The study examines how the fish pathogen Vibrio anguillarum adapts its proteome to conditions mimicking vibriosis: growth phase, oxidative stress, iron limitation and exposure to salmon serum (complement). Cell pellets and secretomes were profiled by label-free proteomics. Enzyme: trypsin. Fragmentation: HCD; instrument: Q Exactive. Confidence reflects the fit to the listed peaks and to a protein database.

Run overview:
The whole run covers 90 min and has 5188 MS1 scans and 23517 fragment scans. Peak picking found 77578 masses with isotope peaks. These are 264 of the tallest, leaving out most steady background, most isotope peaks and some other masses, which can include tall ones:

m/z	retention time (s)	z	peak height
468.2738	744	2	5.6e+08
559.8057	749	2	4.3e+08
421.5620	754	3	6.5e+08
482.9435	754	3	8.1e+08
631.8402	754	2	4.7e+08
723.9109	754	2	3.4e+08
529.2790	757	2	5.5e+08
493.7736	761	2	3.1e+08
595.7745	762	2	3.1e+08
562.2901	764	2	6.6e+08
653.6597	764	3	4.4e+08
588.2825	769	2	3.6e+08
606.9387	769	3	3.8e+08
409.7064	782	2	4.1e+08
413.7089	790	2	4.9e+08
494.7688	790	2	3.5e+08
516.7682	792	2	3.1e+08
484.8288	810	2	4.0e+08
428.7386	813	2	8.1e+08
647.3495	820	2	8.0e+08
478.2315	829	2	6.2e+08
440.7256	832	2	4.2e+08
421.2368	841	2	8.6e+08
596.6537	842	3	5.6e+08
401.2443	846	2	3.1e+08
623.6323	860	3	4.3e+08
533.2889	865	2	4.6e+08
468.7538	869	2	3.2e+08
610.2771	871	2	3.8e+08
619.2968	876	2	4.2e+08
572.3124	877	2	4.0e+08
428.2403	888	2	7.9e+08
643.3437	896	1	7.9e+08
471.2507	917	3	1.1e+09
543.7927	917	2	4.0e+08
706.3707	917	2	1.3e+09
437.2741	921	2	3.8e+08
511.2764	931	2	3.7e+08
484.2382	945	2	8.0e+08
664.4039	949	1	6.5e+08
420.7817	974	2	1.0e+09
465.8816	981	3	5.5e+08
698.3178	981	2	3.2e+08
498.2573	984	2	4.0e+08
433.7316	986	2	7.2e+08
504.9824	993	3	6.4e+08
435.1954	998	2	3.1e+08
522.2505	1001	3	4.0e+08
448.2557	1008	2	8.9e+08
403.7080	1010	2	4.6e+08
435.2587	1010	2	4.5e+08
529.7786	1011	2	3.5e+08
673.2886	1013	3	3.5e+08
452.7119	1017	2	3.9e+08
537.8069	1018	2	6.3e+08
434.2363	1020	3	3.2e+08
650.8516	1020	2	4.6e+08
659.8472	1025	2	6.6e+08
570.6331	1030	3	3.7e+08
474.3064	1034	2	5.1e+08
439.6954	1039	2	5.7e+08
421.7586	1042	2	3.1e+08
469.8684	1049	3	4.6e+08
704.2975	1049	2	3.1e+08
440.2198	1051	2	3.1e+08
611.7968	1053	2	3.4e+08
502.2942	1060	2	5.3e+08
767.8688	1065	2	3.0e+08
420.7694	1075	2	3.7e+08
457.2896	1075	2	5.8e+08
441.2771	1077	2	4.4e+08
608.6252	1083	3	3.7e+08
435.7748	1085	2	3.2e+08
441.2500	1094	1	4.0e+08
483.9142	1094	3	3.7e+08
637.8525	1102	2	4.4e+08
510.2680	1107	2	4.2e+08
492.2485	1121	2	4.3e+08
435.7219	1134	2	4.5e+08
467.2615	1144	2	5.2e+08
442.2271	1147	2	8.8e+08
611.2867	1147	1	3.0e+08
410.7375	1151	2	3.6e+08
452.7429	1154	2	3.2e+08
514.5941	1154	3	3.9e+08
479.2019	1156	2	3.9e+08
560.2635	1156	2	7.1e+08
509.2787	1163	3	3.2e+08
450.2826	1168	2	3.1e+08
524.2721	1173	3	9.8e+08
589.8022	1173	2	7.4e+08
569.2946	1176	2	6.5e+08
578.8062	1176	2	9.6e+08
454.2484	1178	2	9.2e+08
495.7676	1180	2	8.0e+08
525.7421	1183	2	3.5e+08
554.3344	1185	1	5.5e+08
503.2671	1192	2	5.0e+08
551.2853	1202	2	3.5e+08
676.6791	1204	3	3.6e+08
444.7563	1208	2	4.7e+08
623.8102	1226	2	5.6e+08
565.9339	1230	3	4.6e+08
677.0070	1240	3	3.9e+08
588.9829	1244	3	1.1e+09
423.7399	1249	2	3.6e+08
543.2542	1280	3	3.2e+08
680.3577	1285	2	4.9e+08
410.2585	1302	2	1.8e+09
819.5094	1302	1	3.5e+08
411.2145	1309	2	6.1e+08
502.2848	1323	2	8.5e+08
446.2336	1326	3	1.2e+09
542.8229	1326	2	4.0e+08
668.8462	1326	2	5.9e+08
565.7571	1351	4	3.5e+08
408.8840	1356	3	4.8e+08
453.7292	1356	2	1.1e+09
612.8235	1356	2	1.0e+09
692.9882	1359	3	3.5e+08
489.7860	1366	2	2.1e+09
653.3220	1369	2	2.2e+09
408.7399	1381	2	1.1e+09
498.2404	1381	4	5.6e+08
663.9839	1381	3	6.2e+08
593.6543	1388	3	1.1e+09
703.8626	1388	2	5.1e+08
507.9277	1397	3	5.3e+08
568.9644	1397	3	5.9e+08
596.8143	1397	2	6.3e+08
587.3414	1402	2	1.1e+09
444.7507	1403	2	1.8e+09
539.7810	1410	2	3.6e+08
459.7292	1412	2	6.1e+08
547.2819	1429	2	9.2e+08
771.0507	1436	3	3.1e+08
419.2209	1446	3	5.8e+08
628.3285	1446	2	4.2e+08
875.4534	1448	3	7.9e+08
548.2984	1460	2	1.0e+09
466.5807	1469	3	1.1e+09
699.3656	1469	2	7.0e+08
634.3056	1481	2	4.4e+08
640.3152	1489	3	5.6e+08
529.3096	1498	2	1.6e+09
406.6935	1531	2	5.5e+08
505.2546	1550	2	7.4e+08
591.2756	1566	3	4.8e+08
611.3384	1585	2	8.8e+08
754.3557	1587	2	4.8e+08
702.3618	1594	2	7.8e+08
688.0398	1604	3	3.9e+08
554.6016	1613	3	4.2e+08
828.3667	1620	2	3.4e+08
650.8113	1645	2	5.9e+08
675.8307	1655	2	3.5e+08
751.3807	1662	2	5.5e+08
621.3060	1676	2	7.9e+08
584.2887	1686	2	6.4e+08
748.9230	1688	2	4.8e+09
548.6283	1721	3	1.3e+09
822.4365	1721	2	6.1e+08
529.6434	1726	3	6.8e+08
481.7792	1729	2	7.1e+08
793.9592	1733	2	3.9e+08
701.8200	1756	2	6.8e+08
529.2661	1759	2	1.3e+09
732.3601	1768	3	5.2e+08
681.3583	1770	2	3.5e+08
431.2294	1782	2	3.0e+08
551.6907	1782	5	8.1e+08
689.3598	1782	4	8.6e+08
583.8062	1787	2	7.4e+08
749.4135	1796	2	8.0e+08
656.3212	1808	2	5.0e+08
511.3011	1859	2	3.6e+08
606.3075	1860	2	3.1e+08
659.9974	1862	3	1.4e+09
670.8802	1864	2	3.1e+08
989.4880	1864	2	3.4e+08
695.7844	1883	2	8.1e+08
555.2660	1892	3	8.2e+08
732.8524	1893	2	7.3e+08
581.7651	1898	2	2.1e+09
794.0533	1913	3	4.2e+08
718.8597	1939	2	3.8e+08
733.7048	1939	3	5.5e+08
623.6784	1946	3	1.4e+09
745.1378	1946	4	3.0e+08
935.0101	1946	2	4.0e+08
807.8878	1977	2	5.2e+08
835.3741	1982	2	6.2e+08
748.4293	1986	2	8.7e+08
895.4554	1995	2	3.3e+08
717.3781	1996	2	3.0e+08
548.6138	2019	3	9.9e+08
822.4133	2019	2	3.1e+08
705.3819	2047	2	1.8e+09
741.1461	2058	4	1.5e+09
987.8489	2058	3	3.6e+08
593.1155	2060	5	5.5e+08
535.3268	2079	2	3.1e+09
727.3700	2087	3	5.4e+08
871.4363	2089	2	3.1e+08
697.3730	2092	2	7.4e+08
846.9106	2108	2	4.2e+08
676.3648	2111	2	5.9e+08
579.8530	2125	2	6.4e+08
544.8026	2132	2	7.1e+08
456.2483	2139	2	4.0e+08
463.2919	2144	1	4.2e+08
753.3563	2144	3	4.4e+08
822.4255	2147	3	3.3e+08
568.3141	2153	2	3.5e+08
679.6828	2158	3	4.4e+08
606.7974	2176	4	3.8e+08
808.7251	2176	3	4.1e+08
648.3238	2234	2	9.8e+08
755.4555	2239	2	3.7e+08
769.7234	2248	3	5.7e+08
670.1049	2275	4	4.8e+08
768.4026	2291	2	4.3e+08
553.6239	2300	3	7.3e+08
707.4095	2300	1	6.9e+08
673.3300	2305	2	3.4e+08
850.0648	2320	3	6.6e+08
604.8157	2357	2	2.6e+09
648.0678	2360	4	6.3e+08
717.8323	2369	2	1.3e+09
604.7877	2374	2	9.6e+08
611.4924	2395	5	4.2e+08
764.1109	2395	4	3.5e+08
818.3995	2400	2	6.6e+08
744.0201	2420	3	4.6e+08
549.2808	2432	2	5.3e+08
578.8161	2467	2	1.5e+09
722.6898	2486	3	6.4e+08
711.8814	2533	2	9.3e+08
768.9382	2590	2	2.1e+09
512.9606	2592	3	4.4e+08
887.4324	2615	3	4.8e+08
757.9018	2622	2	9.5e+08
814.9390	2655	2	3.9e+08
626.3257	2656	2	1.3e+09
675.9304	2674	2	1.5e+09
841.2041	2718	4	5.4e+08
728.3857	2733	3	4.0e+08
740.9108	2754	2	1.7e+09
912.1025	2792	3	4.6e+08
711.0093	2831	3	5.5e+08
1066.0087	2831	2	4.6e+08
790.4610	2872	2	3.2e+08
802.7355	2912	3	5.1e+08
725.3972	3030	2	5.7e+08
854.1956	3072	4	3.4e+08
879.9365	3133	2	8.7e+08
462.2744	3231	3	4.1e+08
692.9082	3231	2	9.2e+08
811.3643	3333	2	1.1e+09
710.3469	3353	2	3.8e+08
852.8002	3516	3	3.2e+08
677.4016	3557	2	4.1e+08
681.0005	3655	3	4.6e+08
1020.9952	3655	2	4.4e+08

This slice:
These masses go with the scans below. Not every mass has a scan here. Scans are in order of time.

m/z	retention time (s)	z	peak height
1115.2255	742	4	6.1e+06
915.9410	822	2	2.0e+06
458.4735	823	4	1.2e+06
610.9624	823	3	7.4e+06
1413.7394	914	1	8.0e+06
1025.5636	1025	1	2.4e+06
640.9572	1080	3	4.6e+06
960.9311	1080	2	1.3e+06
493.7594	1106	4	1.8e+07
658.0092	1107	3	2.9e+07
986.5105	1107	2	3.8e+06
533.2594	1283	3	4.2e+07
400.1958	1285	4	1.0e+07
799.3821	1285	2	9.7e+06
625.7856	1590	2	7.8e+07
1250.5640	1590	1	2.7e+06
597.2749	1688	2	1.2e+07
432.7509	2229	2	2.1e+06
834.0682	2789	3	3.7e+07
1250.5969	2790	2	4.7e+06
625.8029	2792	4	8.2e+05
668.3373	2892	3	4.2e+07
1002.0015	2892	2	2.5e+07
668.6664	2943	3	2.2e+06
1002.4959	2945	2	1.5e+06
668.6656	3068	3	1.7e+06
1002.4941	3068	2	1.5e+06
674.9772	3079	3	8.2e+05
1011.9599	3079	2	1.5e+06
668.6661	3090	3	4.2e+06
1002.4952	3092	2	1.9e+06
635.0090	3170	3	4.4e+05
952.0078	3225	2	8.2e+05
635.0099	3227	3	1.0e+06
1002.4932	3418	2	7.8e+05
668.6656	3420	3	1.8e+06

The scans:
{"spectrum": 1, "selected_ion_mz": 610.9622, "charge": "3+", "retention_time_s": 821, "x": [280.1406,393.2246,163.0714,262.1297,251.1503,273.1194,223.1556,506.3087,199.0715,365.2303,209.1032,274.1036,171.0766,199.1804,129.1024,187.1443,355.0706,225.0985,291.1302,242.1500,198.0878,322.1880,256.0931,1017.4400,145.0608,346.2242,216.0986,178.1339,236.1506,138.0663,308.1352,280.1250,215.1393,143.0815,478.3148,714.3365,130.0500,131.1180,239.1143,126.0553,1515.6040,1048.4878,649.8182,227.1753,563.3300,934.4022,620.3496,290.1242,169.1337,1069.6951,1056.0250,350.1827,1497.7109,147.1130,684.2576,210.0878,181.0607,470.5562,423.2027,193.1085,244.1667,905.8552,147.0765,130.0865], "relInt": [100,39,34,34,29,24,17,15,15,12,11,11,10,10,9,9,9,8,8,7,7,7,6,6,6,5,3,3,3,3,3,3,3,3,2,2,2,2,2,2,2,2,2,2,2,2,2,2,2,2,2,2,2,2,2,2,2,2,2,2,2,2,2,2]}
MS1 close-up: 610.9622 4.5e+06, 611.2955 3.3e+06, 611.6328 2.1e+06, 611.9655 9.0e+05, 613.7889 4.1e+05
Suggested sequence: AAHLLGGETDHSHTLQSG
Estimated confidence: very strong, 99%
Assignments: b2 = 143.0815; y2-H2O = 145.0608; y2 = 163.0714; internal-TL-CO = 187.1443; internal-QS-H2O = 198.0878; internal-LL-CO = 199.1804; internal-AH = 209.1032; internal-TL = 215.1393; internal-QS = 216.0986; internal-HL-CO = 223.1556; internal-HS = 225.0985; internal-LL = 227.1753; internal-HT = 239.1143; internal-LQ = 242.1500; internal-HL = 251.1503; b3-H2O = 262.1297; y3-H2O = 273.1194; y3-NH3 = 274.1036; b3 = 280.1406; y3 = 291.1302; internal-AHL = 322.1880; a4 = 365.2303; b4 = 393.2246; a5 = 478.3148; b5 = 506.3087; b6 = 563.3300; b7 = 620.3496; b14(2+) = 714.3365

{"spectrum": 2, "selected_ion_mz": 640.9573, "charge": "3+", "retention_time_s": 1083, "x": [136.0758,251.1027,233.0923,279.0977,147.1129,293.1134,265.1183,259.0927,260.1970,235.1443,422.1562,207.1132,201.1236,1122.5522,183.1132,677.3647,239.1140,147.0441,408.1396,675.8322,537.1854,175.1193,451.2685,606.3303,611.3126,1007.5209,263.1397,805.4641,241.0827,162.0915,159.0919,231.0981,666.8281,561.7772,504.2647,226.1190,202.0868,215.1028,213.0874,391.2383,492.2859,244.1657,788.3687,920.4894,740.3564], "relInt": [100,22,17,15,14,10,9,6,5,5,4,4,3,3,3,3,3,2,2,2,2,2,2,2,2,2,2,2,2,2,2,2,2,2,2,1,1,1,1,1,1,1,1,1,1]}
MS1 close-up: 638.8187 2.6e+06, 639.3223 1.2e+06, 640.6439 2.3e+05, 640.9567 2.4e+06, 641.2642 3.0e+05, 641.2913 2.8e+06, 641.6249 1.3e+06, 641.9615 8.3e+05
Suggested sequence: YDYEEVDSDKANTMIK
Estimated confidence: very strong, 99%
Assignments: immonium Y = 136.0758; y1 = 147.1129; internal-VD = 215.1028; internal-EE-CO = 231.0981; internal-EE-H2O = 241.0827; a2 = 251.1027; internal-EE = 259.0927; y2 = 260.1970; internal-YE-CO = 265.1183; b2 = 279.0977; internal-YE = 293.1134; y3 = 391.2383; internal-DYE = 408.1396; internal-YEE = 422.1562; y4 = 492.2859; y9(2+) = 504.2647; internal-DYEE = 537.1854; y10(2+) = 561.7772; y5 = 606.3303; y11(2+) = 611.3126; y12-H2O(2+) = 666.8281; y12(2+) = 675.8322; y6 = 677.3647; y13(2+) = 740.3564; y7 = 805.4641; y8 = 920.4894; y9 = 1007.5209; y10 = 1122.5522

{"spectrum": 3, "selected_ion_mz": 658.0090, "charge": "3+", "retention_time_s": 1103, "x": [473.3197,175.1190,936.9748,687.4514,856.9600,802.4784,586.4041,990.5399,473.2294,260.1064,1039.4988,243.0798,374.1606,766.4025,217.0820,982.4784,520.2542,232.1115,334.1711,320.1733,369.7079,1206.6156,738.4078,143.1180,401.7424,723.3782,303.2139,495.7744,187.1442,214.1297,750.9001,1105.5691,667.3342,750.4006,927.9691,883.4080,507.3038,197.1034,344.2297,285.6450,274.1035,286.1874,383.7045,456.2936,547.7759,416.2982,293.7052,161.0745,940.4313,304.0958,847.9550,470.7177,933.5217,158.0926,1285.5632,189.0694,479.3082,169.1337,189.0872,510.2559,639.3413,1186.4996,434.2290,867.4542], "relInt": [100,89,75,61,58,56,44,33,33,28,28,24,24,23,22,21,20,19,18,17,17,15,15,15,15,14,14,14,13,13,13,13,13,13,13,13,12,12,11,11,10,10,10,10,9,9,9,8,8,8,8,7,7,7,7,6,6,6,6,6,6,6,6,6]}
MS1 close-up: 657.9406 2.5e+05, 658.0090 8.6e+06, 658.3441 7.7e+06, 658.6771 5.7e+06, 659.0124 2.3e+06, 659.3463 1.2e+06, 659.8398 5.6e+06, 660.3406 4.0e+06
Suggested sequence: VC[+57.0215]GRPPVTDGMDTLGLKR
Estimated confidence: very strong, 99%
Assignments: y1-NH3 = 158.0926; internal-GM-CO = 161.0745; y1 = 175.1190; internal-GM = 189.0694; internal-TD-CO = 189.0872; internal-GR = 214.1297; internal-TD = 217.0820; a2 = 232.1115; b2 = 260.1064; internal-TDG = 274.1035; b5(2+) = 285.6450; y2-NH3 = 286.1874; y5(2+) = 293.7052; y2 = 303.2139; internal-DGM = 304.0958; b6(2+) = 334.1711; y6(2+) = 344.2297; internal-C[+57.0215]GR = 374.1606; b7(2+) = 383.7045; y7(2+) = 401.7424; y3 = 416.2982; b8(2+) = 434.2290; y4-NH3 = 456.2936; b4 = 473.2294; y4 = 473.3197; y9(2+) = 495.7744; internal-PPVTD = 510.2559; b10(2+) = 520.2542; y5 = 586.4041; a6 = 639.3413; b6 = 667.3342; y6 = 687.4514; a7 = 738.4078; y14(2+) = 750.4006; y14(2+) isotope = 750.9001; b7 = 766.4025; y7 = 802.4784; y16-H2O(2+) = 847.9550; y16(2+) = 856.9600; b8 = 867.4542; y17-H2O(2+) = 927.9691; y8 = 933.5217; y17(2+) = 936.9748; b9 = 982.4784; y9 = 990.5399; b10 = 1039.4988; y10 = 1105.5691; y11 = 1206.6156; b12 = 1285.5632

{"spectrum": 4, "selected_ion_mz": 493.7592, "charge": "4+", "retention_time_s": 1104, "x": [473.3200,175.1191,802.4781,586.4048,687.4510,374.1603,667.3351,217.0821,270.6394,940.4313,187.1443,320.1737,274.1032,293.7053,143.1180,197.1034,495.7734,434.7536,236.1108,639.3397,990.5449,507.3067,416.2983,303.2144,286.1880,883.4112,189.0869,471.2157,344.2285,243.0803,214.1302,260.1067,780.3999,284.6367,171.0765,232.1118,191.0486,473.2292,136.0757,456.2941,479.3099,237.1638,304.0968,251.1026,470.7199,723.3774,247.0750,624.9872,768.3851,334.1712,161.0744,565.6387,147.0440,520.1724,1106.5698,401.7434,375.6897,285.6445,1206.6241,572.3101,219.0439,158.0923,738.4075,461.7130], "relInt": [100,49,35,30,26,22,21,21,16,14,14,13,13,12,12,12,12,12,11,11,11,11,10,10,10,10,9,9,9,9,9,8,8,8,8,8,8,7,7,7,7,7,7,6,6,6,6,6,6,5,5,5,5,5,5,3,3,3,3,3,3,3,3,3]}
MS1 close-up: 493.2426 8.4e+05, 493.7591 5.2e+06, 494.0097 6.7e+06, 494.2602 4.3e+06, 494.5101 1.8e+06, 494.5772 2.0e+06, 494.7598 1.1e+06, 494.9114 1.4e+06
The same neutral mass as scan 3, at another charge and at about the same time. The peaks in common include that scan's y5(2+), y6, y6(2+), y7, y7(2+), y9, y9(2+) and y11.
Suggested sequence: VC[+57.0215]GRPPVTDGMDTLGLKR
Estimated confidence: very strong, 99%
Assignments: y1-NH3 = 158.0923; y1 = 175.1191; internal-TD-CO = 189.0869; internal-GR = 214.1302; internal-TD = 217.0821; a2 = 232.1118; y4(2+) = 237.1638; internal-MD = 247.0750; b2 = 260.1067; internal-TDG = 274.1032; b5(2+) = 285.6445; y2-NH3 = 286.1880; y5(2+) = 293.7053; y2 = 303.2144; internal-DGM = 304.0968; b6(2+) = 334.1712; y6(2+) = 344.2285; internal-C[+57.0215]GR = 374.1603; y7(2+) = 401.7434; y3 = 416.2983; y4-NH3 = 456.2941; internal-C[+57.0215]GRP = 471.2157; b4 = 473.2292; y4 = 473.3200; y9(2+) = 495.7734; y5 = 586.4048; y17(3+) = 624.9872; a6 = 639.3397; b6 = 667.3351; y6 = 687.4510; y7 = 802.4781; y9 = 990.5449; y11 = 1206.6241

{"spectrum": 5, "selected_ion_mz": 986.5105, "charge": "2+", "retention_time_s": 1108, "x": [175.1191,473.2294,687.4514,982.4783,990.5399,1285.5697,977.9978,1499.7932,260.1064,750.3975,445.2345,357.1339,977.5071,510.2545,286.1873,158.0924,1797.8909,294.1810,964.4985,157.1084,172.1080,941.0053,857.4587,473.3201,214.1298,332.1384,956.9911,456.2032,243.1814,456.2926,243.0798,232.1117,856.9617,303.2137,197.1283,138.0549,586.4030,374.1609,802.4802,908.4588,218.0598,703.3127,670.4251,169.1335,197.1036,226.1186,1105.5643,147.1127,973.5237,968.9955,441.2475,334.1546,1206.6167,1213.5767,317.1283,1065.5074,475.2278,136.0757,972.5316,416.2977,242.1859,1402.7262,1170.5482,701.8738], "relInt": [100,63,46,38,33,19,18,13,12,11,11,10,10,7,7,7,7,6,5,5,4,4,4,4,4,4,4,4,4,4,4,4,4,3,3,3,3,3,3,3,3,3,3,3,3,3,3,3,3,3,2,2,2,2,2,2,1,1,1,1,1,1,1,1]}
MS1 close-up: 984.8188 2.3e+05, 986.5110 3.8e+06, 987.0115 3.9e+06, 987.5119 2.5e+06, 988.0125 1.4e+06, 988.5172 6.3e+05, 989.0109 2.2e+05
The same neutral mass as scan 4, in a different charge state and at about the same time. Recurring here: scan 4's y2, y3, y4, y5, y6, y7, y9 and y11.
Suggested sequence: VC[+57.0215]GRPPVTDGMDTLGLKR
Estimated confidence: very strong, 99%
Assignments: y1-H2O = 157.1084; y1-NH3 = 158.0924; internal-PV-CO = 169.1335; y1 = 175.1191; internal-PV = 197.1283; internal-GR = 214.1298; internal-C[+57.0215]G = 218.0598; a2 = 232.1117; internal-LK = 242.1859; b2 = 260.1064; y2-NH3 = 286.1873; internal-PPV = 294.1810; y2 = 303.2137; b3 = 317.1283; internal-C[+57.0215]GR = 374.1609; y3 = 416.2977; a4 = 445.2345; b4-NH3 = 456.2032; y4-NH3 = 456.2926; b4 = 473.2294; y4 = 473.3201; internal-PPVTD = 510.2545; y5 = 586.4030; y6-NH3 = 670.4251; y6 = 687.4514; y13(2+) = 701.8738; y14(2+) = 750.3975; y7 = 802.4802; y16(2+) = 856.9617; y16(2+) isotope = 857.4587; y9-H2O = 972.5316; y9-NH3 = 973.5237; precursor-H2O(2+) = 977.5071; precursor-NH3(2+) = 977.9978; b9 = 982.4783; y9 = 990.5399; y10 = 1105.5643; b11 = 1170.5482; y11 = 1206.6167; b12 = 1285.5697; y13 = 1402.7262; y14 = 1499.7932; b17 = 1797.8909

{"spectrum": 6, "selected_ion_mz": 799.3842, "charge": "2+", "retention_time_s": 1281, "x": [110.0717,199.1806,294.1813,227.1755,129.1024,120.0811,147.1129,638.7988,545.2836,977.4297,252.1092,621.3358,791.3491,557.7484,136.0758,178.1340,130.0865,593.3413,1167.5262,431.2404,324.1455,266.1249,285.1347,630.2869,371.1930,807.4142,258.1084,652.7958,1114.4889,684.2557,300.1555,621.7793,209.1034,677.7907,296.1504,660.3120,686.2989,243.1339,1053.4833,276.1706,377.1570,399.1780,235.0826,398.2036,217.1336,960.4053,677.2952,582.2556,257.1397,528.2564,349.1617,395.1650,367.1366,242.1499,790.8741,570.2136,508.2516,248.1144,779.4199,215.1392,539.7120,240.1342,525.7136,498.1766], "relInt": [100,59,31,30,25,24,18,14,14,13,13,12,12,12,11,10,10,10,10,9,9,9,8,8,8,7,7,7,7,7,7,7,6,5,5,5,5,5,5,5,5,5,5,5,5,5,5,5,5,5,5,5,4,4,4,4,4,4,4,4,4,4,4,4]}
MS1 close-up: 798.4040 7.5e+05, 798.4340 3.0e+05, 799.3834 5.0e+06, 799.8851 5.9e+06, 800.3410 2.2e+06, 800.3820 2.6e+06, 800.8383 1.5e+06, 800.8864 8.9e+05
Suggested sequence: LLEGAHWMDNHFK
Estimated confidence: very strong, 99%
Assignments: immonium H = 110.0717; immonium F = 120.0811; y1-H2O = 129.1024; y1-NH3 = 130.0865; y1 = 147.1129; a2 = 199.1806; internal-AH = 209.1034; internal-LE-CO = 215.1392; b2 = 227.1755; internal-LE = 243.1339; internal-NH = 252.1092; internal-HF-CO = 257.1397; internal-EGA = 258.1084; internal-GAH = 266.1249; y2-H2O = 276.1706; internal-HF = 285.1347; y2 = 294.1813; internal-HW-CO = 296.1504; internal-LEG = 300.1555; internal-HW = 324.1455; internal-DNH = 367.1366; internal-LEGA = 371.1930; internal-EGAH = 395.1650; internal-NHF = 399.1780; y3 = 431.2404; internal-MDNH = 498.1766; y4-NH3 = 528.2564; y4 = 545.2836; y8(2+) = 557.7484; internal-HWMD = 570.2136; a6 = 593.3413; b6 = 621.3358; y10(2+) = 621.7793; b11(2+) = 652.7958; y5 = 660.3120; y11-H2O(2+) = 677.2952; y11-NH3(2+) = 677.7907; y11(2+) = 686.2989; a7 = 779.4199; precursor-NH3(2+) = 790.8741; y6 = 791.3491; b7 = 807.4142; y7-NH3 = 960.4053; y7 = 977.4297; b9 = 1053.4833; y8 = 1114.4889; b10 = 1167.5262

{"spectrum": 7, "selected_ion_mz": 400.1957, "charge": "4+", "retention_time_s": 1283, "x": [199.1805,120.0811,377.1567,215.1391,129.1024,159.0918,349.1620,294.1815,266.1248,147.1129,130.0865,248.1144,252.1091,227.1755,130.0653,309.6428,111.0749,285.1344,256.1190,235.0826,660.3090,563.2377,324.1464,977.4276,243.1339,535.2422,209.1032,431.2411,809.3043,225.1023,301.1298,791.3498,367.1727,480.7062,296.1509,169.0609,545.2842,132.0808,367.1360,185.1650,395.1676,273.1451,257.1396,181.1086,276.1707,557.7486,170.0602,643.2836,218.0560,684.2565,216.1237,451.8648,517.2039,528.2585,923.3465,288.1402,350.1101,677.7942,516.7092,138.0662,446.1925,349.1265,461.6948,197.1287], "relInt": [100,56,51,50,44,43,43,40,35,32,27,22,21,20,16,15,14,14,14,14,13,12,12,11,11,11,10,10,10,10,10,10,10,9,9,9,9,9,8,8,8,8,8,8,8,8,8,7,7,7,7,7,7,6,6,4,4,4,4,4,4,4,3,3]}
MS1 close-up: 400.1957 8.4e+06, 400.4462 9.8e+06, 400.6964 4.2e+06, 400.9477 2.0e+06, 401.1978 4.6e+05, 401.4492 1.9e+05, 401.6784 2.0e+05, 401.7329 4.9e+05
The same neutral mass as scan 6, at another charge and at about the same time. The peaks in common include that scan's y1, y2, y3, y4, y5, y6, y7 and y8(2+).
Suggested sequence: LLEGAHWMDNHFK
Estimated confidence: very strong, 99%
Assignments: immonium F = 120.0811; y1-H2O = 129.1024; y1-NH3 = 130.0865; y1 = 147.1129; immonium W = 159.0918; internal-AH-CO = 181.1086; a2 = 199.1805; internal-AH = 209.1032; internal-LE-CO = 215.1391; y3(2+) = 216.1237; b2 = 227.1755; internal-LE = 243.1339; internal-NH = 252.1091; internal-HF-CO = 257.1396; internal-GAH = 266.1248; y4(2+) = 273.1451; y2-H2O = 276.1707; internal-HF = 285.1344; y2 = 294.1815; internal-HW-CO = 296.1509; internal-HW = 324.1464; internal-DNH = 367.1360; internal-EGAH = 395.1676; y3 = 431.2411; y7-NH3(2+) = 480.7062; y4-NH3 = 528.2585; y4 = 545.2842; y8(2+) = 557.7486; y5-NH3 = 643.2836; y5 = 660.3090; y6 = 791.3498; y7 = 977.4276

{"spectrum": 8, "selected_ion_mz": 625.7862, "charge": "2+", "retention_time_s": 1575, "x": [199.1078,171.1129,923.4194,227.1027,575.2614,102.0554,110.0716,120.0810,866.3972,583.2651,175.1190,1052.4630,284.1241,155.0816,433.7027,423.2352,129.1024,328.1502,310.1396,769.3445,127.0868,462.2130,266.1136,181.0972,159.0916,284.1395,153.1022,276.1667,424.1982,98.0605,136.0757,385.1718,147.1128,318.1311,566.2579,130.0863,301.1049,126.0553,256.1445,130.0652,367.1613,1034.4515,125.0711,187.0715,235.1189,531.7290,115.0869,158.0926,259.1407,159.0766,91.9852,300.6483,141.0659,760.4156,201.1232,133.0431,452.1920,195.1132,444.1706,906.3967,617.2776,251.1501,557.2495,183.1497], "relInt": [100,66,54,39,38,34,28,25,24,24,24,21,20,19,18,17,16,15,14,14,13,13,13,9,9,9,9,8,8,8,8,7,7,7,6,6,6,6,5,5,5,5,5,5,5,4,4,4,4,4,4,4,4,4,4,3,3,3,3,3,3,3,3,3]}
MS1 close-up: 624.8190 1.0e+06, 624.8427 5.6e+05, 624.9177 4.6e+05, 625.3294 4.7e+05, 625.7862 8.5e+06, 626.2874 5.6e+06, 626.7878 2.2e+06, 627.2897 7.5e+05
Suggested sequence: TPEGPWC[+57.0215]FTR
Estimated confidence: very strong, 99%
Assignments: immonium E = 102.0554; immonium F = 120.0810; internal-GP-CO = 127.0868; immonium C(cam) = 133.0431; internal-GP = 155.0816; y1-NH3 = 158.0926; internal-EG-CO = 159.0766; immonium W = 159.0916; a2 = 171.1129; y1 = 175.1190; b2-H2O = 181.0972; internal-EG = 187.0715; b2 = 199.1078; internal-PE = 227.1027; internal-PW-CO = 256.1445; y2-NH3 = 259.1407; internal-PEG-H2O = 266.1136; y2 = 276.1667; internal-PEG = 284.1241; internal-PW = 284.1395; b3-H2O = 310.1396; b3 = 328.1502; b4-H2O = 367.1613; b4 = 385.1718; y3 = 423.2352; y6(2+) = 433.7027; internal-PWC[+57.0215] = 444.1706; y7(2+) = 462.2130; y9-H2O(2+) = 566.2579; y9(2+) = 575.2614; y4 = 583.2651; precursor-NH3(2+) = 617.2776; y5 = 769.3445; y6 = 866.3972; y7-NH3 = 906.3967; y7 = 923.4194; y8-H2O = 1034.4515; y8 = 1052.4630

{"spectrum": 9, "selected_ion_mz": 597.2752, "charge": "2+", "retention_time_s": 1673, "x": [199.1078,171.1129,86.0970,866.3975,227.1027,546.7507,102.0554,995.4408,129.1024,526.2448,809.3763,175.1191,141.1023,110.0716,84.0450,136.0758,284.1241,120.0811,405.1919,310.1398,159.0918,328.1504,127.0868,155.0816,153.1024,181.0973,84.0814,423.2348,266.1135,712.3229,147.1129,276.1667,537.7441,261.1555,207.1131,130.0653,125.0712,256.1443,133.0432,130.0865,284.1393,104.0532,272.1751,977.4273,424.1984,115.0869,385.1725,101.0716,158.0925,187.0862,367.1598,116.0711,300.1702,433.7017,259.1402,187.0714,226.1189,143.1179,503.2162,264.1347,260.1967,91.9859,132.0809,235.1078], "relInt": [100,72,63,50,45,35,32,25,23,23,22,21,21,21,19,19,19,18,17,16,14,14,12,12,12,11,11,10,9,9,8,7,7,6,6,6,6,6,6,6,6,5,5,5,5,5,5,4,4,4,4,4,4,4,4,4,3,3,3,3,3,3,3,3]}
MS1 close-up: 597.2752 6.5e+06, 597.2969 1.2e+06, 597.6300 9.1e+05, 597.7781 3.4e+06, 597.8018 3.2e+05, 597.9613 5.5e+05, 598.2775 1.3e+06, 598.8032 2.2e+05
Relative to scan 8, the neutral mass is about 57.02 Da lighter. Recurring here: that scan's b2, b3, b4, y1, y2 and y3. Moved by the same mass, divided by the ion's charge: that scan's y4 to 526.2448, y5 to 712.3229, y6 to 809.3763, y6(2+) to 405.1919, y7 to 866.3975.
Suggested sequence: TPEGPWCFTR
Estimated confidence: very strong, 99%
Assignments: immonium E-H2O = 84.0450; immonium E = 102.0554; immonium F = 120.0811; internal-GP-CO = 127.0868; internal-GP = 155.0816; y1-NH3 = 158.0925; immonium W = 159.0918; a2 = 171.1129; y1 = 175.1191; b2-H2O = 181.0973; internal-EG = 187.0714; b2 = 199.1078; internal-PE = 227.1027; internal-PW-CO = 256.1443; y2-NH3 = 259.1402; internal-PEG-H2O = 266.1135; y2 = 276.1667; internal-PEG = 284.1241; internal-PW = 284.1393; b3-H2O = 310.1398; b3 = 328.1504; b4-H2O = 367.1598; b4 = 385.1725; y6(2+) = 405.1919; y3 = 423.2348; y7(2+) = 433.7017; y4 = 526.2448; y9-H2O(2+) = 537.7441; y9(2+) = 546.7507; y5 = 712.3229; y6 = 809.3763; y7 = 866.3975; y8-H2O = 977.4273; y8 = 995.4408

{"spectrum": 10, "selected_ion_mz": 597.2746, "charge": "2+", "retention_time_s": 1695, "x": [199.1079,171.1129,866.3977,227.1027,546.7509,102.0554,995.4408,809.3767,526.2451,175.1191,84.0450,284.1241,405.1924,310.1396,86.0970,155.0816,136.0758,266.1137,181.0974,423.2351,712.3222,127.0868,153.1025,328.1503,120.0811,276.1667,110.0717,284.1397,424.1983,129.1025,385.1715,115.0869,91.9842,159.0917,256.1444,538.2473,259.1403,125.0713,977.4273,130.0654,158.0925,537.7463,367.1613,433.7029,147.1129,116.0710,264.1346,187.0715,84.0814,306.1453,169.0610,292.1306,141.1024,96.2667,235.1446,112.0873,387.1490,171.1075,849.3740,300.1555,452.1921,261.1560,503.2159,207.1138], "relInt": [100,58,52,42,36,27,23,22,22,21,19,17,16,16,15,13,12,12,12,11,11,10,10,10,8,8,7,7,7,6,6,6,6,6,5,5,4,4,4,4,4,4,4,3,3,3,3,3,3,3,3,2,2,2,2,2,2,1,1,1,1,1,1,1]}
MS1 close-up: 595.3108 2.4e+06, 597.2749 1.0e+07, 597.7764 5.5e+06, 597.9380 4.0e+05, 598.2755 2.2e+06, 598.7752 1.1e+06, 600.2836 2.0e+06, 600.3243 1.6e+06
The same precursor as scan 9 and at about the same time. The peaks in common include that scan's y4, y5, y6, y6(2+), y7, y7(2+), y8 and y9(2+).
Suggested sequence: TPEGPWCFTR
Estimated confidence: very strong, 99%
Assignments: immonium E-H2O = 84.0450; immonium E = 102.0554; immonium R-NH3 = 112.0873; immonium F = 120.0811; internal-GP-CO = 127.0868; internal-GP = 155.0816; y1-NH3 = 158.0925; immonium W = 159.0917; internal-EG-H2O = 169.0610; a2 = 171.1129; y1 = 175.1191; b2-H2O = 181.0974; internal-EG = 187.0715; b2 = 199.1079; internal-PE = 227.1027; internal-PW-CO = 256.1444; y2-NH3 = 259.1403; internal-PEG-H2O = 266.1137; y2 = 276.1667; internal-PEG = 284.1241; internal-PW = 284.1397; a3 = 300.1555; b3-H2O = 310.1396; b3 = 328.1503; b4-H2O = 367.1613; b4 = 385.1715; internal-PWC = 387.1490; y6(2+) = 405.1924; y3 = 423.2351; y7(2+) = 433.7029; y4 = 526.2451; y9-H2O(2+) = 537.7463; y9-H2O(2+) isotope = 538.2473; y9(2+) = 546.7509; y5 = 712.3222; y6 = 809.3767; y7-NH3 = 849.3740; y7 = 866.3977; y8-H2O = 977.4273; y8 = 995.4408

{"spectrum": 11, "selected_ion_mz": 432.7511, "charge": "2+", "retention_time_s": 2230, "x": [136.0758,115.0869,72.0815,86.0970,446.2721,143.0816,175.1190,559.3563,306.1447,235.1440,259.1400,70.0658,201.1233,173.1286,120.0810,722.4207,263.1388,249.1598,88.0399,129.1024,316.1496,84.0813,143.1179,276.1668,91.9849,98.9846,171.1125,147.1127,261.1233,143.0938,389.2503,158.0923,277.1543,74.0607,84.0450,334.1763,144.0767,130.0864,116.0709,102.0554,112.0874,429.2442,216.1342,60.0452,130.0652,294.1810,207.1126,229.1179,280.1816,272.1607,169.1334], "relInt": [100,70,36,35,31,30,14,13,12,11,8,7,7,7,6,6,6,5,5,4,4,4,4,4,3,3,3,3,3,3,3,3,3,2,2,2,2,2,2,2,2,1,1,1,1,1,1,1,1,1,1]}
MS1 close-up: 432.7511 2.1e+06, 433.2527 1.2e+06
Suggested sequence: [+43.0058]-VYLGITR
Estimated confidence: strong, 90%
Assignments: immonium V = 72.0815; immonium T = 74.0607; immonium L/I = 86.0970; immonium R-NH3 = 112.0874; a1 = 115.0869; immonium Y = 136.0758; b1 = 143.0816; internal-LG-CO = 143.1179; y1-NH3 = 158.0923; internal-LG = 171.1125; y1 = 175.1190; internal-YL-CO = 249.1598; y2-NH3 = 259.1400; internal-GIT = 272.1607; y2 = 276.1668; internal-YL = 277.1543; y5(2+) = 280.1816; b2 = 306.1447; internal-YLG = 334.1763; y3 = 389.2503; y4-NH3 = 429.2442; y4 = 446.2721; y5 = 559.3563; y6 = 722.4207

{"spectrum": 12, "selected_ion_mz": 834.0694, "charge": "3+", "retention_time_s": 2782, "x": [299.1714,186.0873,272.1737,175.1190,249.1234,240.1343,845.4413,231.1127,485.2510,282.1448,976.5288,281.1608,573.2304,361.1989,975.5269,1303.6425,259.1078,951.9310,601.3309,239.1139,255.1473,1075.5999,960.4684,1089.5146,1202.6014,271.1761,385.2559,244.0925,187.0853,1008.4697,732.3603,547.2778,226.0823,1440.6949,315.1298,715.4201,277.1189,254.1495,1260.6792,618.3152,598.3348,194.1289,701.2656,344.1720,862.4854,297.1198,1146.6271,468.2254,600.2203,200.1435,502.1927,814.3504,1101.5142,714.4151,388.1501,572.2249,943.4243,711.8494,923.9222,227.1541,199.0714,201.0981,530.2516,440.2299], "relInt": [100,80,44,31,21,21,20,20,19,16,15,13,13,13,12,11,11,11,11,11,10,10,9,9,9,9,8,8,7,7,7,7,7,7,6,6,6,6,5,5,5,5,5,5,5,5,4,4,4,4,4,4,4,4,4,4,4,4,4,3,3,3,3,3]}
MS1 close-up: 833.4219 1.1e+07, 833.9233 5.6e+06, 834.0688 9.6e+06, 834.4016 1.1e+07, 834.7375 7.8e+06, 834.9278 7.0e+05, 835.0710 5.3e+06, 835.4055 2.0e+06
Suggested sequence: NAIWIGGSC[+57.0215]THTLEDINAWWR
Estimated confidence: very strong, 99%
Assignments: y1 = 175.1190; b2 = 186.0873; internal-TH = 239.1139; a3 = 271.1761; b3-H2O = 281.1608; b3-NH3 = 282.1448; b3 = 299.1714; y2-NH3 = 344.1720; y2 = 361.1989; b4-NH3 = 468.2254; b4 = 485.2510; y3-NH3 = 530.2516; y3 = 547.2778; b5 = 598.3348; y4 = 618.3152; y11-H2O(2+) = 711.8494; y5 = 732.3603; y6 = 845.4413; y16(2+) = 951.9310; y7 = 960.4684; y17(2+) = 1008.4697; y8 = 1089.5146; y18(2+) = 1101.5142; y9 = 1202.6014; y10 = 1303.6425; y11 = 1440.6949
Probably co-isolated: EFENAVNFISEIPR [z=2] - y2 = 272.1737; b2 = 277.1189; y3 = 385.2559; y5 = 601.3309; y6 = 714.4151; y8 = 975.5269

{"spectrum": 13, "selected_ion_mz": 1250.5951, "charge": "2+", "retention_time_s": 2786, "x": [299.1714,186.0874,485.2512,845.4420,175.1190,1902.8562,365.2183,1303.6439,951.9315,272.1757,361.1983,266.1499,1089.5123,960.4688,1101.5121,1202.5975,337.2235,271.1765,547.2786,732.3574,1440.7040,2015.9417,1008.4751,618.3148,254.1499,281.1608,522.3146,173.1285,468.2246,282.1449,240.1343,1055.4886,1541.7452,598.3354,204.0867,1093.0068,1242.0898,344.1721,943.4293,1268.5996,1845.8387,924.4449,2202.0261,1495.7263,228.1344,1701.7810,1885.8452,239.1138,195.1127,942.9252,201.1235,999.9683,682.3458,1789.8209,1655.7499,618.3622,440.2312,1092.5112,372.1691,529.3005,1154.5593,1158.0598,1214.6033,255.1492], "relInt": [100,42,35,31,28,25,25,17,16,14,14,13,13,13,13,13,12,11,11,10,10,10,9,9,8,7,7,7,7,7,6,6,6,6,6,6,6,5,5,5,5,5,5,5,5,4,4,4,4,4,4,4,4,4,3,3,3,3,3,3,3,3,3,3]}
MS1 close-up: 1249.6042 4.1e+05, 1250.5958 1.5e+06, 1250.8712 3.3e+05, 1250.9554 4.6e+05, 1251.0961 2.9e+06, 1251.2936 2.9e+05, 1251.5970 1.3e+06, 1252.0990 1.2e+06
Same neutral mass as scan 12, at another charge and at about the same time. Shared peaks include that scan's y7, y8, y9, y10, y11, y16(2+), y17(2+) and y18(2+).
Suggested sequence: NAIWIGGSC[+57.0215]THTLEDINAWWR
Estimated confidence: very strong, 99%
Assignments: y1 = 175.1190; b2 = 186.0874; internal-IN = 228.1344; internal-TH = 239.1138; a3 = 271.1765; b3-H2O = 281.1608; b3-NH3 = 282.1449; b3 = 299.1714; y2-NH3 = 344.1721; y2 = 361.1983; internal-NAW = 372.1691; b4-NH3 = 468.2246; b4 = 485.2512; y3 = 547.2786; b5 = 598.3354; y4 = 618.3148; y5 = 732.3574; y6 = 845.4420; y16-H2O(2+) = 942.9252; y16-H2O(2+) isotope = 943.4293; y16(2+) = 951.9315; y7 = 960.4688; y17-NH3(2+) = 999.9683; y17(2+) = 1008.4751; y8 = 1089.5123; y18-H2O(2+) = 1092.5112; y18-NH3(2+) = 1093.0068; y18(2+) = 1101.5121; y19(2+) = 1158.0598; y9 = 1202.5975; precursor-NH3(2+) = 1242.0898; y10 = 1303.6439; y11 = 1440.7040; y12 = 1541.7452; b15 = 1655.7499; y13 = 1701.7810; y15 = 1845.8387; y16-NH3 = 1885.8452; y16 = 1902.8562; y17 = 2015.9417; y18 = 2202.0261

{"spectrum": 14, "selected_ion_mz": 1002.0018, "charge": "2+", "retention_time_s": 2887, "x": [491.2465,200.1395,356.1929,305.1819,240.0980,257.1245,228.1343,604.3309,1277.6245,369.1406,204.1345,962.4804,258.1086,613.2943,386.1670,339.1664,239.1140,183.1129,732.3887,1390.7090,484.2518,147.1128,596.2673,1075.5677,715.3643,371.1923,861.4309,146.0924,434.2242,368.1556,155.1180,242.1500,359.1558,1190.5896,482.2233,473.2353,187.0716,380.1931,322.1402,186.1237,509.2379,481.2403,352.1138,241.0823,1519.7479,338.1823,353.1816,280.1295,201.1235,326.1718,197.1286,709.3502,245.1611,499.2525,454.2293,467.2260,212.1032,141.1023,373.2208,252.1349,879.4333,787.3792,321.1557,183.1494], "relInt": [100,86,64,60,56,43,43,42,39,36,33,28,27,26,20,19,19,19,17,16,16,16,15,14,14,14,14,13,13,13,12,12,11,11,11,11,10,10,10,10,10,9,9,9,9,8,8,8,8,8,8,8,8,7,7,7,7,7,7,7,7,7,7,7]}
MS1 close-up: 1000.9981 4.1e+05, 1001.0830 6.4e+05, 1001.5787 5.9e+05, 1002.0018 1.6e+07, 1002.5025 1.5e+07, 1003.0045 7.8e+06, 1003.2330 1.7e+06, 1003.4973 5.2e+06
Suggested sequence: NLQQEISDLTEQIGETGK
Estimated confidence: very strong, 99%
Assignments: y1 = 147.1128; internal-IS-H2O = 183.1129; y2-H2O = 186.1237; internal-GE = 187.0716; a2 = 200.1395; internal-IS = 201.1235; y2 = 204.1345; b2 = 228.1343; internal-QE-H2O = 240.0980; internal-LQ = 242.1500; internal-QQ = 257.1245; internal-QE = 258.1086; y3 = 305.1819; b3-H2O = 338.1823; b3-NH3 = 339.1664; internal-QEI-H2O = 353.1816; b3 = 356.1929; internal-TEQ = 359.1558; internal-QQE-H2O = 368.1556; internal-QEI = 371.1923; internal-QQE = 386.1670; y4 = 434.2242; b4-NH3 = 467.2260; y5-H2O = 473.2353; b4 = 484.2518; y5 = 491.2465; internal-LQQE = 499.2525; b5-NH3 = 596.2673; y6 = 604.3309; b5 = 613.2943; b6-NH3 = 709.3502; y7-NH3 = 715.3643; y7 = 732.3887; y8 = 861.4309; y16-H2O(2+) = 879.4333; y9 = 962.4804; y10 = 1075.5677; y11 = 1190.5896; y12 = 1277.6245; y13 = 1390.7090; y14 = 1519.7479

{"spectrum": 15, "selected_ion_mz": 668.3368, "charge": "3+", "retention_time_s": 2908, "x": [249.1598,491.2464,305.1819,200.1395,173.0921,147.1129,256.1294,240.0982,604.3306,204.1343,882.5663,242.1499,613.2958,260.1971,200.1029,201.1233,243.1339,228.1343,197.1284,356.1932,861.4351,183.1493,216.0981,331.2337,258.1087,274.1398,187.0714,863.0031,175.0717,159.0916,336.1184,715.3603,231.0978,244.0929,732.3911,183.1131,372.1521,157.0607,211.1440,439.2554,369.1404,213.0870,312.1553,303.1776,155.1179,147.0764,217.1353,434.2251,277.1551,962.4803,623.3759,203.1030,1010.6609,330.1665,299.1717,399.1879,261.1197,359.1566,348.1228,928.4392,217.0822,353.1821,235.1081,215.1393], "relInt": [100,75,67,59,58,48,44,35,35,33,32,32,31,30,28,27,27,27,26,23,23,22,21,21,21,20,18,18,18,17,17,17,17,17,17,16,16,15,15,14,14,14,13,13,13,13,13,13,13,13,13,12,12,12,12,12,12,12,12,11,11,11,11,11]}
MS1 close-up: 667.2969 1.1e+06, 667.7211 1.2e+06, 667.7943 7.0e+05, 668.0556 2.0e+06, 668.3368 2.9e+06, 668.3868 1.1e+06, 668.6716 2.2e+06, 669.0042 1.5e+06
The same neutral mass as scan 14, at another charge and at about the same time. Shared peaks include scan 14's y2, y3, y4, y5, y6, y7, y8 and y9.
Suggested sequence: NLQQEISDLTEQIGETGK
Estimated confidence: very strong, 99%
Assignments: y1 = 147.1129; a2 = 200.1395; y2 = 204.1343; b2 = 228.1343; internal-QIG = 299.1717; y3 = 305.1819; internal-EIS-H2O = 312.1553; internal-EIS = 330.1665; b3 = 356.1932; internal-TEQ = 359.1566; y4 = 434.2251; y5 = 491.2464; y6 = 604.3306; b5 = 613.2958; y7-NH3 = 715.3603; y7 = 732.3911; y8 = 861.4351; b8 = 928.4392; y9 = 962.4803

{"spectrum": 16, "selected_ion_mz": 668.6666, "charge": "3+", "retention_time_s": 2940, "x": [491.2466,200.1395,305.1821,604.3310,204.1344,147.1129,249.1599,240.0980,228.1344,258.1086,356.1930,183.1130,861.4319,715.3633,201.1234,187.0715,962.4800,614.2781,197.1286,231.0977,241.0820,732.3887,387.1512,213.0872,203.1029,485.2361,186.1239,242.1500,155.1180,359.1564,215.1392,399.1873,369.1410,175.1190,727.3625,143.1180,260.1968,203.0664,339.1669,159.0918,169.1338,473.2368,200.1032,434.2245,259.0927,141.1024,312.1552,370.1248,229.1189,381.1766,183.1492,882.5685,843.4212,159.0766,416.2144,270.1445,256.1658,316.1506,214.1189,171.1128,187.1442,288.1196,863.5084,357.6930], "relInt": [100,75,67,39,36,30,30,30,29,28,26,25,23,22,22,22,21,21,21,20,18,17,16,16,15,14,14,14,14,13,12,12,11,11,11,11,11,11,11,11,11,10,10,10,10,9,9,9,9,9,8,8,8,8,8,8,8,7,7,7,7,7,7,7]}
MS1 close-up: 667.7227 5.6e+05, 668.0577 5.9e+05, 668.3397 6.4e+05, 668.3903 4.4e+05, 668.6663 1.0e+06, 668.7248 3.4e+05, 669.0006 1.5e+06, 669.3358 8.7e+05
Against scan 14, this peptide measures about 0.99 Da heavier. Shared peaks include that scan's y2, y3, y4, y5, y6, y7, y8 and y9. Shifted by that mass: scan 14's b4 to 485.2361, b5 to 614.2781.
Suggested sequence: NLQQ[+0.9840]EISDLTEQIGETGK
Estimated confidence: strong, 90%
Assignments: internal-IG-CO = 143.1180; y1 = 147.1129; internal-TG = 159.0766; internal-IG = 171.1128; internal-IS-H2O = 183.1130; y2-H2O = 186.1239; internal-GE = 187.0715; internal-LT-CO = 187.1442; internal-LT-H2O = 197.1286; a2 = 200.1395; internal-IS = 201.1234; internal-SD = 203.0664; internal-TE-CO = 203.1029; y2 = 204.1344; internal-TE-H2O = 213.0872; internal-LT = 215.1392; b2 = 228.1344; internal-DL = 229.1189; internal-TE = 231.0977; internal-Q[+0.9840]E-H2O = 241.0820; internal-LQ = 242.1500; internal-QQ[+0.9840] = 258.1086; internal-Q[+0.9840]E = 259.0927; internal-GET = 288.1196; y3 = 305.1821; internal-ISD = 316.1506; b3-NH3 = 339.1669; b3 = 356.1930; y7-H2O(2+) = 357.6930; internal-TEQ = 359.1564; internal-QQ[+0.9840]E-H2O = 369.1410; internal-QQ[+0.9840]E = 387.1512; y4-H2O = 416.2144; y4 = 434.2245; y5-H2O = 473.2368; b4 = 485.2361; y5 = 491.2466; y6 = 604.3310; b5 = 614.2781; y7-NH3 = 715.3633; b6 = 727.3625; y7 = 732.3887; y8-H2O = 843.4212; y8 = 861.4319; y9 = 962.4800

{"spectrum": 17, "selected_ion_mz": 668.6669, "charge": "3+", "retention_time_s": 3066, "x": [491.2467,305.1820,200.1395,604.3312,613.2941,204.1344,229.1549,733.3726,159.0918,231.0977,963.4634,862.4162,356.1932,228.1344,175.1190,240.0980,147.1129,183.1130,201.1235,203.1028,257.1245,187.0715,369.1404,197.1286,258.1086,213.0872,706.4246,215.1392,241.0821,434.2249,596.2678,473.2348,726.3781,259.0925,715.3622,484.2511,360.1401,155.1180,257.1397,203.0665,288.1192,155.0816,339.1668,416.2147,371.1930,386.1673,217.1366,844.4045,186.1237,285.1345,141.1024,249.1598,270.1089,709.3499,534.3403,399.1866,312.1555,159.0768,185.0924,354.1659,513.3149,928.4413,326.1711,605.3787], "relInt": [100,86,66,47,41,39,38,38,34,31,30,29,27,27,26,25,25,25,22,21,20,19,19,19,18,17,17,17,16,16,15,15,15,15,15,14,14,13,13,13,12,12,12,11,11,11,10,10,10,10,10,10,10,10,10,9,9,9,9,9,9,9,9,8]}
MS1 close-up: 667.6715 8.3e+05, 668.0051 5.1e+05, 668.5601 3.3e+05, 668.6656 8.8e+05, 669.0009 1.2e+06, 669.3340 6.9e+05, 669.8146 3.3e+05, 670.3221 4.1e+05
Same precursor as scan 16, but 2 min later. A modification may sit on another residue here, which would move the fragments between the two sites. Shared peaks include that scan's b2, b3, y1, y2, y3, y4, y5 and y6.
Suggested sequence: NLQQEISDLTEQ[+0.9840]IGETGK
Estimated confidence: very strong, 99%
Assignments: y1 = 147.1129; internal-TG = 159.0768; internal-IS-H2O = 183.1130; y2-H2O = 186.1237; internal-GE = 187.0715; internal-LT-H2O = 197.1286; a2 = 200.1395; internal-IS = 201.1235; internal-SD = 203.0665; internal-TE-CO = 203.1028; y2 = 204.1344; internal-TE-H2O = 213.0872; internal-LT = 215.1392; b2 = 228.1344; internal-TE = 231.0977; internal-QE-H2O = 240.0980; internal-EQ[+0.9840]-H2O = 241.0821; internal-QQ = 257.1245; internal-QE = 258.1086; internal-EQ[+0.9840] = 259.0925; internal-GET-H2O = 270.1089; internal-GET = 288.1192; y3 = 305.1820; b3-NH3 = 339.1668; b3 = 356.1932; internal-TEQ[+0.9840] = 360.1401; internal-QEI = 371.1930; internal-QQE = 386.1673; y4-H2O = 416.2147; y4 = 434.2249; y5-H2O = 473.2348; b4 = 484.2511; y5 = 491.2467; b5-NH3 = 596.2678; y6 = 604.3312; b5 = 613.2941; b6-NH3 = 709.3499; y7-H2O = 715.3622; b6 = 726.3781; y7 = 733.3726; y8-H2O = 844.4045; y8 = 862.4162; b8 = 928.4413; y9 = 963.4634

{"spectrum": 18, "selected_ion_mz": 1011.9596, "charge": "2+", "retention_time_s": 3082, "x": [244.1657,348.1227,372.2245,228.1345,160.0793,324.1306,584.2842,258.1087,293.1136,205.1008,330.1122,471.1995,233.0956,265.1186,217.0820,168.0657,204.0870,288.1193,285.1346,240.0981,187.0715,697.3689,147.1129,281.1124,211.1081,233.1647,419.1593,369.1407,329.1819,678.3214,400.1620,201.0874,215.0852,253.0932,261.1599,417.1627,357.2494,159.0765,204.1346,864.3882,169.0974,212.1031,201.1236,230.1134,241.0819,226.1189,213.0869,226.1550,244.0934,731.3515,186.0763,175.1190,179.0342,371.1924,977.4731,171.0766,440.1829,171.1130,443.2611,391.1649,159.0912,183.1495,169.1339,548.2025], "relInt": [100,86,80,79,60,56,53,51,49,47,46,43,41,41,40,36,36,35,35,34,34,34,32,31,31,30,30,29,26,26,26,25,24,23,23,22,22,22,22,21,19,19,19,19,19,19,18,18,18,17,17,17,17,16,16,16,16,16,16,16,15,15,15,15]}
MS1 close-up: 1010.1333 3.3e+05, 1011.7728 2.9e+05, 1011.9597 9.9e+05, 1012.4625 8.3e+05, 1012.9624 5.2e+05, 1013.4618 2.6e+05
Suggested sequence: MTDAEQEQLIADHFLFD
Estimated confidence: very strong, 99%
Assignments: a2 = 205.1008; b2-H2O = 215.0852; b2 = 233.0956; y2 = 281.1124; b3-H2O = 330.1122; b3 = 348.1227; a4 = 391.1649; b4 = 419.1593; b5 = 548.2025; y5 = 678.3214; y7 = 864.3882; y8 = 977.4731

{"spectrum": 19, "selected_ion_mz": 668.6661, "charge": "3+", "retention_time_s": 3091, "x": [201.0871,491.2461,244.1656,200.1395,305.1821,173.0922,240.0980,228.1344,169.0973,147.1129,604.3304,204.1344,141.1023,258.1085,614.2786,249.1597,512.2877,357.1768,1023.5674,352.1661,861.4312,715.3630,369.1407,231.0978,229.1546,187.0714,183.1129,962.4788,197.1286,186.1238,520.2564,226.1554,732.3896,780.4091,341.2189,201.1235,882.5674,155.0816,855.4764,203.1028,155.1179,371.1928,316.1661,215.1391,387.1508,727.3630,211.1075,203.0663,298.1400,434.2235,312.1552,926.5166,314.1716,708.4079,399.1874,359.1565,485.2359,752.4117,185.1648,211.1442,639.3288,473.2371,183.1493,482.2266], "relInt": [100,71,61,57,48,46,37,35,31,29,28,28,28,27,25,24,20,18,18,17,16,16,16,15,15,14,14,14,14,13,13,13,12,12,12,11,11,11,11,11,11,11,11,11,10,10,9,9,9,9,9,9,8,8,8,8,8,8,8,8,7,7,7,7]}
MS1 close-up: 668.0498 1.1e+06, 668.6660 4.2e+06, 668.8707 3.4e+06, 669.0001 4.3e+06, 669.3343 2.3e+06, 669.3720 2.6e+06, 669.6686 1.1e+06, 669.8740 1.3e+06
Same precursor as scan 16, but 3 min later. A modification may sit on another residue here, which would move the fragments between the two sites. The peaks in common include scan 16's y2, y3, y4, y5, y6, y7, y8 and y9.
Suggested sequence: NLQ[+0.9840]QEISDLTEQIGETGK
Estimated confidence: strong, 95%
Assignments: y1 = 147.1129; y2-H2O = 186.1238; a2 = 200.1395; y2 = 204.1344; b2-NH3 = 211.1075; b2 = 228.1344; y3 = 305.1821; b3 = 357.1768; internal-TEQ = 359.1565; internal-Q[+0.9840]QE-H2O = 369.1407; internal-LQ[+0.9840]Q = 371.1928; internal-Q[+0.9840]QE = 387.1508; y4 = 434.2235; y5-H2O = 473.2371; b4 = 485.2359; y5 = 491.2461; y6 = 604.3304; b5 = 614.2786; y7-NH3 = 715.3630; b6 = 727.3630; y7 = 732.3896; y8 = 861.4312; y9 = 962.4788

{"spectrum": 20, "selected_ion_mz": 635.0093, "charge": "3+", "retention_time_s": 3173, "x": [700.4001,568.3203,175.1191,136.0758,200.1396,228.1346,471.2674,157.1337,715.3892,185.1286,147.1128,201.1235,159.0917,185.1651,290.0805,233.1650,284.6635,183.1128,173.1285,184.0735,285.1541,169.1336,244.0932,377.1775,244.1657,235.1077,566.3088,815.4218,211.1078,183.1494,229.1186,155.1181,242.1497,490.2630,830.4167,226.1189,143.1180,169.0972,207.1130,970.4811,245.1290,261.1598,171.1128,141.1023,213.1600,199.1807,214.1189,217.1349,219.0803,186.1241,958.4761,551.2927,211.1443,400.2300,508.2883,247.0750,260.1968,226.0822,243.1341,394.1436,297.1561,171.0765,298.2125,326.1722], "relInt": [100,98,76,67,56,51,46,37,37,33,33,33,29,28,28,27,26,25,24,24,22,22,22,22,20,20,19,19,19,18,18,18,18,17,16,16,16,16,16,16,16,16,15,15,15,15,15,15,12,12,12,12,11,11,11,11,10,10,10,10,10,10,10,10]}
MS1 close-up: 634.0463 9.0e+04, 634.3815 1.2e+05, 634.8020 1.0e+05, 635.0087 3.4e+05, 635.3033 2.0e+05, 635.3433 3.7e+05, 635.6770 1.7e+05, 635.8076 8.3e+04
Suggested sequence: NLGLSFLSLQDFPPAQR
Estimated confidence: very strong, 99%
Assignments: y1 = 175.1191; a2 = 200.1396; b2-NH3 = 211.1078; b2 = 228.1346; y5(2+) = 284.6635; b3 = 285.1541; internal-PAQ = 297.1561; y4 = 471.2674; y5-NH3 = 551.2927; y5 = 568.3203; y6 = 715.3892; y7 = 830.4167; y8 = 958.4761

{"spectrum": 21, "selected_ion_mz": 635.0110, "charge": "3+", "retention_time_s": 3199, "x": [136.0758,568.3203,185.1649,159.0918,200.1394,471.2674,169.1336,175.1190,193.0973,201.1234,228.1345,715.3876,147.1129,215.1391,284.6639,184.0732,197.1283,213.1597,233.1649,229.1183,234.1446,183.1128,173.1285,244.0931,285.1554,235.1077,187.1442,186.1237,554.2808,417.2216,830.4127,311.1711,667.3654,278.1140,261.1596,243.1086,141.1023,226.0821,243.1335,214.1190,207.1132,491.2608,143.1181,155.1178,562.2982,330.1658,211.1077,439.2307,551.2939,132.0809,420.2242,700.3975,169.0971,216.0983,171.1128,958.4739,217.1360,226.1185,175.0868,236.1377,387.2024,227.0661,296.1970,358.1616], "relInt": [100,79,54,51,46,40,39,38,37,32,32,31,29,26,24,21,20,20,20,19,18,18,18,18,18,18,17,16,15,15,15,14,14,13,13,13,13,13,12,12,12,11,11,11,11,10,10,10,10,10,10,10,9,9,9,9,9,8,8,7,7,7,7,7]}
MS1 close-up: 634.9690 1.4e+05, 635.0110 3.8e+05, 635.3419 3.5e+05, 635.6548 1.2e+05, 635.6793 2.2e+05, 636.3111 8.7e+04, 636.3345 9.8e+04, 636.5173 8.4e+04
The same precursor as scan 20 and at about the same time. Recurring here: that scan's b3, y1, y4, y5, y5(2+), y6, y7 and y8.
Suggested sequence: NLGLSFLSLQDFPPAQR
Estimated confidence: very strong, 99%
Assignments: y1 = 175.1190; a2 = 200.1394; b2-NH3 = 211.1077; b2 = 228.1345; y4(2+) = 236.1377; y5(2+) = 284.6639; b3 = 285.1554; y4 = 471.2674; y5-NH3 = 551.2939; y5 = 568.3203; y6 = 715.3876; y7 = 830.4127; y8 = 958.4739

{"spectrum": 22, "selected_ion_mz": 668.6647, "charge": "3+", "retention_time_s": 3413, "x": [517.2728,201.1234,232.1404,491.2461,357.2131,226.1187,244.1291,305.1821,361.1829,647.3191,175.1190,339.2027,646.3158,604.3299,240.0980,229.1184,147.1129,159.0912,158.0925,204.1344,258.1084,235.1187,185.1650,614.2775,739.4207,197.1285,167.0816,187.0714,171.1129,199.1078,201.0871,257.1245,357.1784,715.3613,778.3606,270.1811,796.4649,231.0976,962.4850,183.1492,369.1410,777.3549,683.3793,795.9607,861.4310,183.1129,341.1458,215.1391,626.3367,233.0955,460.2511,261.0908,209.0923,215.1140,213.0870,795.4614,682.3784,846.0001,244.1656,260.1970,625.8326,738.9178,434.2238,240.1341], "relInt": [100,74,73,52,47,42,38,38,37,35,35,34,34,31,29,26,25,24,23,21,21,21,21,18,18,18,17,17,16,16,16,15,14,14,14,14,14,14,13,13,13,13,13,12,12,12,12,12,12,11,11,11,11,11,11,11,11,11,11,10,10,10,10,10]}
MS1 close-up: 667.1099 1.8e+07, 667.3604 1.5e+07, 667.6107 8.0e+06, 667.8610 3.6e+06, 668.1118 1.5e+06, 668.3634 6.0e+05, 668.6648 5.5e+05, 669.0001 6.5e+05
The same precursor as scan 19, but 5 min later. A modification may sit on another residue here, which would move the fragments between the two sites. The peaks in common include that scan's y1, y2, y3, y4, y5, y6, y8 and y9.
Suggested sequence: N[+0.9840]LQQEISDLTEQIGETGK
Estimated confidence: strong, 95%
Assignments: y1 = 147.1129; a2 = 201.1234; y2 = 204.1344; b2 = 229.1184; y3 = 305.1821; b3 = 357.1784; y4 = 434.2238; y5 = 491.2461; y6 = 604.3299; b5 = 614.2775; y7-NH3 = 715.3613; y8 = 861.4310; y9 = 962.4850

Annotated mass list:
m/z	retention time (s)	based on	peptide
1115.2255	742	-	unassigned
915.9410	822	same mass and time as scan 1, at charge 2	AAHLLGGETDHSHTLQSG
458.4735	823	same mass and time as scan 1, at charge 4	AAHLLGGETDHSHTLQSG
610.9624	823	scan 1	AAHLLGGETDHSHTLQSG
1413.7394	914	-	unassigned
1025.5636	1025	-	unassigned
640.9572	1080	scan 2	YDYEEVDSDKANTMIK
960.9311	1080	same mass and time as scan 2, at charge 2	YDYEEVDSDKANTMIK
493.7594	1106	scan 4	VC[+57.0215]GRPPVTDGMDTLGLKR
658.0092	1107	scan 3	VC[+57.0215]GRPPVTDGMDTLGLKR
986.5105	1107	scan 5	VC[+57.0215]GRPPVTDGMDTLGLKR
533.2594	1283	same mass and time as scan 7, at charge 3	LLEGAHWMDNHFK
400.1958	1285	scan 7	LLEGAHWMDNHFK
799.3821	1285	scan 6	LLEGAHWMDNHFK
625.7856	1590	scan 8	TPEGPWC[+57.0215]FTR
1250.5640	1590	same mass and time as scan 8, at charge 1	TPEGPWC[+57.0215]FTR
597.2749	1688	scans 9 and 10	TPEGPWCFTR
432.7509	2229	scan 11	[+43.0058]-VYLGITR
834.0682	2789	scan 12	NAIWIGGSC[+57.0215]THTLEDINAWWR
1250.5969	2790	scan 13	NAIWIGGSC[+57.0215]THTLEDINAWWR
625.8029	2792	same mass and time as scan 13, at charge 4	NAIWIGGSC[+57.0215]THTLEDINAWWR
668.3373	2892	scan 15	NLQQEISDLTEQIGETGK
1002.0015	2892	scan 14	NLQQEISDLTEQIGETGK
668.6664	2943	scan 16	NLQQ[+0.9840]EISDLTEQIGETGK
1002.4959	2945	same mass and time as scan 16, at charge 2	NLQQ[+0.9840]EISDLTEQIGETGK
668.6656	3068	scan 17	NLQQEISDLTEQ[+0.9840]IGETGK
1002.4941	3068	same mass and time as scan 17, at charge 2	NLQQEISDLTEQ[+0.9840]IGETGK
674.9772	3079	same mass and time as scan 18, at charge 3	MTDAEQEQLIADHFLFD
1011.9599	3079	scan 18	MTDAEQEQLIADHFLFD
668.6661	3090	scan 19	NLQ[+0.9840]QEISDLTEQIGETGK
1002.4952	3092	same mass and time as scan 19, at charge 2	NLQ[+0.9840]QEISDLTEQIGETGK
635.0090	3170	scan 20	NLGLSFLSLQDFPPAQR
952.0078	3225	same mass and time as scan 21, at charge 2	NLGLSFLSLQDFPPAQR
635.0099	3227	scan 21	NLGLSFLSLQDFPPAQR
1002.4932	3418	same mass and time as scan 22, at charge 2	N[+0.9840]LQQEISDLTEQIGETGK
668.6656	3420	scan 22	N[+0.9840]LQQEISDLTEQIGETGK